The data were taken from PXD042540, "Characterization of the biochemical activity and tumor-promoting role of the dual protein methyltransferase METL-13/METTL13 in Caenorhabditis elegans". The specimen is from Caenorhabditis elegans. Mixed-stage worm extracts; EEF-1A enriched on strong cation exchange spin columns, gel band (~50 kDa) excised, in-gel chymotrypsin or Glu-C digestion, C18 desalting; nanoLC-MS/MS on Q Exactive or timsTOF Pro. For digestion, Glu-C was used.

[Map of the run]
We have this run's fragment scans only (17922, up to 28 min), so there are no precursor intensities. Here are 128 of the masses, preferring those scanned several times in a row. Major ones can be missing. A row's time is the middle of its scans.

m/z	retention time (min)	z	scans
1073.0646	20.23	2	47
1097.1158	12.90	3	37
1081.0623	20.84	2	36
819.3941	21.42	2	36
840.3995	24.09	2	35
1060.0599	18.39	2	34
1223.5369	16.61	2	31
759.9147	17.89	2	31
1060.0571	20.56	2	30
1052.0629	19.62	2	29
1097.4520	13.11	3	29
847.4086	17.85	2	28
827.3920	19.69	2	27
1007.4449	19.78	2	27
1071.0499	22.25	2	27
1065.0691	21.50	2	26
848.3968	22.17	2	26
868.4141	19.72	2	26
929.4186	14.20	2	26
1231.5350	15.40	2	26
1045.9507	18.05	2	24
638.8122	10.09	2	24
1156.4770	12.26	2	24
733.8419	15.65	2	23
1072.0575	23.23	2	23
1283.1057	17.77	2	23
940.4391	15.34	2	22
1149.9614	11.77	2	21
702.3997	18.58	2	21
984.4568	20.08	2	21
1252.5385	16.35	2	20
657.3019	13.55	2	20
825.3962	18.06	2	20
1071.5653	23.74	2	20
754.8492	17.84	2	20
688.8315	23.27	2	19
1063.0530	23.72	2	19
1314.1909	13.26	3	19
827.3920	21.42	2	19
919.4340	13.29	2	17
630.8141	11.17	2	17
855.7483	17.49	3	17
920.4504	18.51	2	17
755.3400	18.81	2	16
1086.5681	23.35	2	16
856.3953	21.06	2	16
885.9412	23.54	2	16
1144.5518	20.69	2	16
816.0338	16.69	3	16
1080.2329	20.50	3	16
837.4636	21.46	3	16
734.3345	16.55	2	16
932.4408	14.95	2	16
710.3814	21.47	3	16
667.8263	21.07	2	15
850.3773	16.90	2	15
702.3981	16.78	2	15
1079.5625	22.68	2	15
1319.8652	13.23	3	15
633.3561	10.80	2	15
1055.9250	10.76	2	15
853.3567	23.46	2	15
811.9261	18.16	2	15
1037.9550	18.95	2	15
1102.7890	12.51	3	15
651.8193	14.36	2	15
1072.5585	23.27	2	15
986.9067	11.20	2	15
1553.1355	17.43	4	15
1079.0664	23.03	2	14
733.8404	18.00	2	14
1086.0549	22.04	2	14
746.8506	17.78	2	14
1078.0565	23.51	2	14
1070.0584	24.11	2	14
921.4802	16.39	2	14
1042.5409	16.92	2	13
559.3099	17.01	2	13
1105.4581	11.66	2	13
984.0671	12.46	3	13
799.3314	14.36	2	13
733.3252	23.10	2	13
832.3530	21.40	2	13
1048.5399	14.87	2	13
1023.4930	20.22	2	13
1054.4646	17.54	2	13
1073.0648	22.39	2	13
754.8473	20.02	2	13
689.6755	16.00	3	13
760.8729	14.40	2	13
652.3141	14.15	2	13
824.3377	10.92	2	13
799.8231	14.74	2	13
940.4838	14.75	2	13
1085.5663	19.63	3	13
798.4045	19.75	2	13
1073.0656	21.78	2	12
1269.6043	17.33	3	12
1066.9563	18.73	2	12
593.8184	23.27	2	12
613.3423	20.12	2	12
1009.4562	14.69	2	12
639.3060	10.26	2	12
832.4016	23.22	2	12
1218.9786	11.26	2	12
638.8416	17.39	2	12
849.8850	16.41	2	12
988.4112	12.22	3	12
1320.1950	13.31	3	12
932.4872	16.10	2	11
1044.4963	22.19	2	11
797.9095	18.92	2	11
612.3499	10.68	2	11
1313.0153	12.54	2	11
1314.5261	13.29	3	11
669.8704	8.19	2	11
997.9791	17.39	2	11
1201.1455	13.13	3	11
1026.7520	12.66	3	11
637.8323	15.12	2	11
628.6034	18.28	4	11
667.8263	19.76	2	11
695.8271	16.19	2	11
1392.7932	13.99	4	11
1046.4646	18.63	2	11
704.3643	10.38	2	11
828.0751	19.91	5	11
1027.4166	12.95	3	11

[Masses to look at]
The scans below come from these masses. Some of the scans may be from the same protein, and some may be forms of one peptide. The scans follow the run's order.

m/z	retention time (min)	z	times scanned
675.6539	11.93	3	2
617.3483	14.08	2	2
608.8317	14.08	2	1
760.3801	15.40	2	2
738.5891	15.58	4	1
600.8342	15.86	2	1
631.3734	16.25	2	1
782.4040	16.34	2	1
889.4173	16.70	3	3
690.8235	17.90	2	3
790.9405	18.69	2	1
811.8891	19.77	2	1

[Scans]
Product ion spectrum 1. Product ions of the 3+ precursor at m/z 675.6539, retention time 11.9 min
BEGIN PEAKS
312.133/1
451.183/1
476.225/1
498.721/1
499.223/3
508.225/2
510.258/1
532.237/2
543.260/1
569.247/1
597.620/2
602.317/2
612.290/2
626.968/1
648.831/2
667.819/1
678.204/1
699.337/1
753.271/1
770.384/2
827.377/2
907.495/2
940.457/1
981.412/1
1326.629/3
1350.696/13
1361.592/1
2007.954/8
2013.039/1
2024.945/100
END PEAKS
Best match: FSDHNQATLALQSHNGRE
Conf.: 0.90
Protein: RRM domain-containing protein (tiar-2, Q9U2F5)
Fragment annotation: 498.721 [b9-H2O 2+]; 499.223 [b9-NH3 2+]; 543.260 [b10 2+]; 597.620 [y16 3+]; 612.290 [y5]; 648.831 [y12 2+]; 827.377 [y7]; 940.457 [y8]; 1326.629 [b12]; 2024.945 [precursor]

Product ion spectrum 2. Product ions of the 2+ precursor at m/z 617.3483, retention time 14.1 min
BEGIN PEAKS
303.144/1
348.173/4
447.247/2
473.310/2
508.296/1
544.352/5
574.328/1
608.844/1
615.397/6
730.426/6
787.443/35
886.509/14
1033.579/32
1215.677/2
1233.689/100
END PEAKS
Best match: SIFVGDAAGRIK
Conf.: 0.99
Protein: Uncharacterized protein F21D5.5 (F21D5.5, Q19683)
Fragment annotation: 473.310 [y4]; 508.296 [y10-H2O 2+]; 544.352 [y5]; 608.844 [precursor-NH3 2+]; 615.397 [y6]; 730.426 [y7]; 787.443 [y8]; 886.509 [y9]; 1033.579 [y10]; 1233.689 [precursor]

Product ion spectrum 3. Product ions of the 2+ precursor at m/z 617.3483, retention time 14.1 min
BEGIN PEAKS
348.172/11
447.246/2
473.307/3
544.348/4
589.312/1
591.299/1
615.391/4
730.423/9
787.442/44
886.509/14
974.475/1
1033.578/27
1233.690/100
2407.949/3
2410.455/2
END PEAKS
Same precursor as scan 2 and at about the same time. Recurring here: that scan's y5, y6, y7, y8, y9 and y10.
Best match: SIFVGDAAGRIK
Conf.: 0.99
Protein: Uncharacterized protein F21D5.5 (F21D5.5, Q19683)
Fragment annotation: 544.348 [y5]; 615.391 [y6]; 730.423 [y7]; 787.442 [y8]; 886.509 [y9]; 1033.578 [y10]; 1233.690 [precursor]

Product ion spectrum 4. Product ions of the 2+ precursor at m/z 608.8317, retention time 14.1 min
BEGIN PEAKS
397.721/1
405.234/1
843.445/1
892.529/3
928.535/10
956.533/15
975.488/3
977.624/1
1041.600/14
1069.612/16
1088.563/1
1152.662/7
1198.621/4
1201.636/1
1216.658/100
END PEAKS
Best match: KLYKM[Oxidation]YLIE
Conf.: 0.99
Protein: Uncharacterized protein F21D5.5 (F21D5.5, Q19683)
Fragment annotation: 843.445 [b6]; 892.529 [b7-CH4SO]; 928.535 [a7]; 956.533 [b7]; 975.488 [y7]; 1069.612 [b8]; 1088.563 [y8]

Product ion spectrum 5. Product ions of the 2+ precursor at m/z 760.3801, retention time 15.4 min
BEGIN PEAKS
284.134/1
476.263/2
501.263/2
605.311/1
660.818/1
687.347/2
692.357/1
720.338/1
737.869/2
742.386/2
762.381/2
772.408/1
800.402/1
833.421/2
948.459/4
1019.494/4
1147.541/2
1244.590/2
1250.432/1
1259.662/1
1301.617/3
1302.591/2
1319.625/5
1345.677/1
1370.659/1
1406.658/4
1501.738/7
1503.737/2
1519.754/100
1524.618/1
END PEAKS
Best match: LSTAQADLDEVTKE
Conf.: 0.99
Protein: Paramyosin (unc-15, P10567)
Fragment annotation: 476.263 [y4]; 501.263 [b5]; 605.311 [y5]; 720.338 [y6]; 800.402 [b8]; 833.421 [y7]; 1019.494 [y9]; 1147.541 [y10]; 1244.590 [b12]; 1301.617 [y12-H2O]; 1302.591 [y12-NH3]; 1319.625 [y12]; 1406.658 [y13]

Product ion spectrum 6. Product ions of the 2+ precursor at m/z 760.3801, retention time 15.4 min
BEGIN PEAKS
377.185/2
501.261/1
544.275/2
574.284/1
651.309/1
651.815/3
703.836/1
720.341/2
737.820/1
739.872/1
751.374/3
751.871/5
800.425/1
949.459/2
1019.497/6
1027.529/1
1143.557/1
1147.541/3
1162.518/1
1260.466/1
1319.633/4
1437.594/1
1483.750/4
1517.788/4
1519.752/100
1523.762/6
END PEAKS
The same precursor as scan 5 and at about the same time. The peaks in common include scan 5's b5, y6, y9, y10 and y12.
Best match: LSTAQADLDEVTKE
Conf.: 0.90
Protein: Paramyosin (unc-15, P10567)
Fragment annotation: 501.261 [b5]; 574.284 [y10 2+]; 651.309 [y12-H2O 2+]; 651.815 [y12-NH3 2+]; 703.836 [y13 2+]; 720.341 [y6]; 751.374 [precursor-H2O 2+]; 751.871 [precursor-NH3 2+]; 800.425 [b8]; 1019.497 [y9]; 1143.557 [b11]; 1147.541 [y10]; 1319.633 [y12]; 1519.752 [precursor]

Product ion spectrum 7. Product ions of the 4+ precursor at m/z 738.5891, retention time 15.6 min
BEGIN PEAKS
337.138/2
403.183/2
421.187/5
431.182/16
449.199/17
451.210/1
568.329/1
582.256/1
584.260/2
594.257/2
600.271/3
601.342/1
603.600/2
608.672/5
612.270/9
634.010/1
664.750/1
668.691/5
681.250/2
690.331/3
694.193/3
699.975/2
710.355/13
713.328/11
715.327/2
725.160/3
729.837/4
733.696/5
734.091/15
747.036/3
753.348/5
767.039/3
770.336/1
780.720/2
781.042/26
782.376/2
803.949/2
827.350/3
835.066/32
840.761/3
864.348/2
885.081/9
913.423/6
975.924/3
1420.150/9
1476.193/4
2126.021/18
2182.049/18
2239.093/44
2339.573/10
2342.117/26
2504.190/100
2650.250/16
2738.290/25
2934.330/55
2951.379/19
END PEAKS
Best match: [Acetyl]-ATSFYTGGGEDGDGFNPRVHARIAERE
Conf.: 0.60
Protein: RRM domain-containing protein (tiar-2, Q9U2F5), if the peptide is right
Fragment annotation: 449.199 [b4]; 594.257 [b5-H2O]; 612.270 [b5]; 713.328 [b6]; 734.091 [precursor-H2O 4+]; 747.036 [y21 3+]; 770.336 [b7]; 780.720 [y22 3+]; 827.350 [b8]; 835.066 [y23 3+]; 1476.193 [precursor 2+]; 2182.049 [y20]; 2239.093 [y21]; 2650.250 [y24]; 2951.379 [precursor]

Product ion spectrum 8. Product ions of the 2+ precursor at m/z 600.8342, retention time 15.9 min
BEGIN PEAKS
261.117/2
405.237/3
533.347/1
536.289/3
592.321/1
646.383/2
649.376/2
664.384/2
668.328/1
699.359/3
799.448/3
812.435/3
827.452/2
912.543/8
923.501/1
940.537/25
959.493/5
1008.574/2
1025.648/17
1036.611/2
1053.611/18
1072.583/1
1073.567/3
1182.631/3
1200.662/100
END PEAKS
Compared with scan 4, the neutral mass is about 15.99 Da lighter. Moved by the same mass: that scan's b6 to 827.452, b7 to 940.537, b8 to 1053.611, y7 to 959.493, y8 to 1072.583.
Best match: KLYKMYLIE
Conf.: 0.99
Protein: Uncharacterized protein F21D5.5 (F21D5.5, Q19683)
Fragment annotation: 533.347 [b4]; 536.289 [int LYKM]; 592.321 [precursor-NH3 2+]; 646.383 [b5-H2O]; 664.384 [b5]; 668.328 [y5]; 827.452 [b6]; 912.543 [a7]; 923.501 [b7-NH3]; 940.537 [b7]; 959.493 [y7]; 1053.611 [b8]; 1072.583 [y8]

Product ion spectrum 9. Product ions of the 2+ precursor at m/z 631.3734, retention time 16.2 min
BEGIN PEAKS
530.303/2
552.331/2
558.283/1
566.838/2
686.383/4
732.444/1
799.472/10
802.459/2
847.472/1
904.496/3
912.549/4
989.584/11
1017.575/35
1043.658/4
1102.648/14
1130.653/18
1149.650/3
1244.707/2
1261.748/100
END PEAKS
Best match: AFLKKGSDGIII
Conf.: 0.99
Protein: Protein BCCIP homolog (ZK1127.4, Q23402)
Fragment annotation: 732.444 [b7]; 802.459 [y8]; 847.472 [b8]; 904.496 [b9]; 912.549 [y9-H2O]; 989.584 [a10]; 1017.575 [b10]; 1043.658 [y10]; 1130.653 [b11]

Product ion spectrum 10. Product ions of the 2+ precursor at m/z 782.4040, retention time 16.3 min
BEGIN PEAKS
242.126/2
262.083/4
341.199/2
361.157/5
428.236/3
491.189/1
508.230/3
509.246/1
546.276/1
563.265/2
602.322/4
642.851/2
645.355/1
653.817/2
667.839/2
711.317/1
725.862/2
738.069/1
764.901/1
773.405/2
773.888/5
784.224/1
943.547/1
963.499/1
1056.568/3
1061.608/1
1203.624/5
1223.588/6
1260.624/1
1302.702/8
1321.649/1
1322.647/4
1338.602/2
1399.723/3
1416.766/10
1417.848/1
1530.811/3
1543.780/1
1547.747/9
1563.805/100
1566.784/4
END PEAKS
Best match: IQVSGDGKSALFVNE
Conf.: 0.99
Protein: Protein BCCIP homolog (ZK1127.4, Q23402)
Fragment annotation: 602.322 [b12 2+]; 642.851 [b13-H2O 2+]; 725.862 [y14 2+]; 773.405 [precursor-H2O 2+]; 773.888 [precursor-NH3 2+]; 1056.568 [b11]; 1223.588 [y12]; 1302.702 [b13]; 1322.647 [y13]; 1399.723 [b14-NH3]; 1563.805 [precursor]

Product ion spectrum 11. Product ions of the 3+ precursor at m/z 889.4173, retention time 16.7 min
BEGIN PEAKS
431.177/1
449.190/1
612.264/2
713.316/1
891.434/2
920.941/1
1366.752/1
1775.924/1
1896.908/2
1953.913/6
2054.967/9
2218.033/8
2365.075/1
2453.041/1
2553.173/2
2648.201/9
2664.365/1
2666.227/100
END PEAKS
Best match: [Acetyl]-ATSFYTGGGEDGDGFNPRVHARIAE
Conf.: 0.90
Protein: RRM domain-containing protein (tiar-2, Q9U2F5)
Fragment annotation: 612.264 [b5]; 713.316 [b6]; 1366.752 [y12]; 1896.908 [y18]; 1953.913 [y19]; 2054.967 [y20]; 2218.033 [y21]; 2365.075 [y22]; 2553.173 [y24]; 2666.227 [precursor]

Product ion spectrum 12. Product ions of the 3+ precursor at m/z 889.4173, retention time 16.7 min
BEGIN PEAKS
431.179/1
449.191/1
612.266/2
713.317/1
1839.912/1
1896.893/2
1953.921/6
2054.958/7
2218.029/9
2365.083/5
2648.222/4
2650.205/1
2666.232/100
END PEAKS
Same precursor as scan 11 and at about the same time. Recurring here: scan 11's b5, b6, y18, y19, y20, y21 and y22.
Best match: [Acetyl]-ATSFYTGGGEDGDGFNPRVHARIAE
Conf.: 0.60
Protein: RRM domain-containing protein (tiar-2, Q9U2F5), if the peptide is right
Fragment annotation: 612.266 [b5]; 713.317 [b6]; 1896.893 [y18]; 1953.921 [y19]; 2054.958 [y20]; 2218.029 [y21]; 2365.083 [y22]; 2666.232 [precursor]

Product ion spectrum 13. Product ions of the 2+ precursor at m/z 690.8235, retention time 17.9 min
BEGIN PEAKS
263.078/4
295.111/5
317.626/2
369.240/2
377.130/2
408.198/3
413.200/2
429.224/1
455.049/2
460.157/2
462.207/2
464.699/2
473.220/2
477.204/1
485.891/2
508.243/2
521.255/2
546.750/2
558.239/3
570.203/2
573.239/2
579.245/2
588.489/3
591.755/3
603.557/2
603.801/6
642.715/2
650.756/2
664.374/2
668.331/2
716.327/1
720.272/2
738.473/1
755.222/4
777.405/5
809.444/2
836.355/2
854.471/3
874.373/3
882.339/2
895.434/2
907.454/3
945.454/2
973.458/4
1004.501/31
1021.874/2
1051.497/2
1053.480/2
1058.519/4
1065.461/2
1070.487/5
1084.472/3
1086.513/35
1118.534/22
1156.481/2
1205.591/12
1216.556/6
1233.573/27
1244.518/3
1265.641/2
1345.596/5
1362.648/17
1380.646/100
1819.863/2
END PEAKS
Best match: FDNPEDRVLFE
Conf.: 0.99
Protein: Protein BCCIP homolog (ZK1127.4, Q23402)
Fragment annotation: 874.373 [b7]; 907.454 [y7]; 1004.501 [y8]; 1058.519 [a9]; 1086.513 [b9]; 1118.534 [y9]; 1205.591 [a10]; 1216.556 [b10-NH3]; 1233.573 [b10]

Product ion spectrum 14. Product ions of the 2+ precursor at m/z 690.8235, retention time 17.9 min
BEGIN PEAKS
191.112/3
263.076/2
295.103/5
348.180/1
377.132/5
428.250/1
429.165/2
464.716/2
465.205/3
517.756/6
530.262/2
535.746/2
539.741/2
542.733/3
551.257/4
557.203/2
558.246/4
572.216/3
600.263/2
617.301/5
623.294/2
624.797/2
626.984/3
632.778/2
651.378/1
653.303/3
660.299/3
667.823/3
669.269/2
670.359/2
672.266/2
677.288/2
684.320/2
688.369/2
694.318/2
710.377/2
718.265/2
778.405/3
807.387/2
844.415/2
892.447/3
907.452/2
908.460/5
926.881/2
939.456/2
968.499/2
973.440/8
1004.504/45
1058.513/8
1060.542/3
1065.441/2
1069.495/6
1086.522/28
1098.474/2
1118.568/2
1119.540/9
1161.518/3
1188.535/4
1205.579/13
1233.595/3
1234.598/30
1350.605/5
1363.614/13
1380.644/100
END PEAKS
Same precursor as scan 13 and at about the same time. Recurring here: that scan's b9, b10, y7 and y8.
Best match: FDNPEDRVLFE
Conf.: 0.99
Protein: Protein BCCIP homolog (ZK1127.4, Q23402)
Fragment annotation: 551.257 [y9-NH3 2+]; 617.301 [b10 2+]; 718.265 [b6]; 778.405 [y6]; 907.452 [y7]; 973.440 [b8]; 1004.504 [y8]; 1069.495 [b9-NH3]; 1086.522 [b9]; 1118.568 [y9]; 1233.595 [b10]; 1380.644 [precursor]

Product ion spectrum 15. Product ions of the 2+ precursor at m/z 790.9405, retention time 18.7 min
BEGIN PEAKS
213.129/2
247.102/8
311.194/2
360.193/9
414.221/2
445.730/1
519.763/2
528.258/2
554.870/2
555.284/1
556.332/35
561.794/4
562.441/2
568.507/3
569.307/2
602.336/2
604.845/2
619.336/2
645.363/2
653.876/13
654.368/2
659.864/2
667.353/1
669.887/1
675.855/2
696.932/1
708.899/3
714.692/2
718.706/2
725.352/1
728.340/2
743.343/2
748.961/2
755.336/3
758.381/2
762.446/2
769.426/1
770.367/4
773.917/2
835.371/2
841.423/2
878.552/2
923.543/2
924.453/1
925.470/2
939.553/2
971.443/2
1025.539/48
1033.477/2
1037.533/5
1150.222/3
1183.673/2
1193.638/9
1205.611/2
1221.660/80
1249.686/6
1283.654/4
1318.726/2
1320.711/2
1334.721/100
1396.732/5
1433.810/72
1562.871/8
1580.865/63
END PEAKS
Best match: ALLDDNQRVPVIVE
Conf.: 0.99
Protein: Homeobox protein cut-like (CELE_Y56A3A.7, A7DTF5)
Fragment annotation: 528.258 [b5]; 556.332 [y5]; 561.794 [b10 2+]; 602.336 [b11-H2O 2+]; 708.899 [b13-NH3 2+]; 770.367 [b7]; 939.553 [y8]; 1025.539 [b9]; 1221.660 [b11]; 1283.654 [y11]; 1334.721 [b12]; 1396.732 [y12]; 1433.810 [b13]; 1580.865 [precursor]

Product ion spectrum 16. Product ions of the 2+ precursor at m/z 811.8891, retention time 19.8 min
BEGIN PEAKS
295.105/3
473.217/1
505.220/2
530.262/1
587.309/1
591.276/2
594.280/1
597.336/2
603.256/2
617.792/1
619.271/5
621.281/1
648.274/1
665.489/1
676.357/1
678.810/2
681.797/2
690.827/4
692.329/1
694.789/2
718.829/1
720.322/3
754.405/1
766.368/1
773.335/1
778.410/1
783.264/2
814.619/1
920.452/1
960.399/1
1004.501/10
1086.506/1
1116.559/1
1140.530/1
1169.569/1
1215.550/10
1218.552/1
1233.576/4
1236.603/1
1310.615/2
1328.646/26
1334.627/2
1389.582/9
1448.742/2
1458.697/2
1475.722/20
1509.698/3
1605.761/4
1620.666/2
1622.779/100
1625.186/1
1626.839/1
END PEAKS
Against scan 13, this peptide measures about 242.13 Da heavier. The peaks in common include scan 13's y8. Moved by the same mass: scan 13's b9 to 1328.646 (b11 here), b10 to 1475.722 (b12 here).
Best match: IEFDNPEDRVLFE
Conf.: 0.99
Protein: Protein BCCIP homolog (ZK1127.4, Q23402)
Fragment annotation: 505.220 [b4]; 591.276 [a5]; 619.271 [b5]; 690.827 [y11 2+]; 778.410 [y6]; 960.399 [b8]; 1004.501 [y8]; 1215.550 [b10]; 1233.576 [y10]; 1310.615 [b11-H2O]; 1328.646 [b11]; 1458.697 [b12-NH3]; 1475.722 [b12]; 1509.698 [y12]; 1622.779 [precursor]

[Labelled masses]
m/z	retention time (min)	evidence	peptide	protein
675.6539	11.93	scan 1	FSDHNQATLALQSHNGRE	tiar-2
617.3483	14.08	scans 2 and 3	SIFVGDAAGRIK	F21D5.5
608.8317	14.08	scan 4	KLYKM[Oxidation]YLIE	F21D5.5
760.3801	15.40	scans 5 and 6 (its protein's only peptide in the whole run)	LSTAQADLDEVTKE	unc-15 (rests on one peptide)
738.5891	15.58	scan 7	[Acetyl]-ATSFYTGGGEDGDGFNPRVHARIAERE (uncertain)	tiar-2, if the peptide is right
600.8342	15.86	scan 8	KLYKMYLIE	F21D5.5
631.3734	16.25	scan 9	AFLKKGSDGIII	ZK1127.4
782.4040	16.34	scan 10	IQVSGDGKSALFVNE	ZK1127.4
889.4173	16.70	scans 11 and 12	[Acetyl]-ATSFYTGGGEDGDGFNPRVHARIAE	tiar-2
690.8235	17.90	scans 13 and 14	FDNPEDRVLFE	ZK1127.4
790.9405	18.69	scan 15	ALLDDNQRVPVIVE	Homeobox protein cut-like (A7DTF5)
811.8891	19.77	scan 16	IEFDNPEDRVLFE	ZK1127.4

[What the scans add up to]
- Scans 1 and 11: 2 peptides of RRM domain-containing protein (tiar-2, Q9U2F5). These scans cover residues 2-26 and 85-102 of its 434 residues. Scans 7 and 12 may belong here too.
- Scans 2, 3, 4 and 8: 2 peptides of Uncharacterized protein F21D5.5 (F21D5.5, Q19683). These scans cover residues 169-180 and 399-407 of its 407 residues.
- Scans 9, 10, 13, 14 and 16: 4 peptides of Protein BCCIP homolog (ZK1127.4, Q23402). These scans cover residues 178-192, 277-289 and 338-349 of its 349 residues.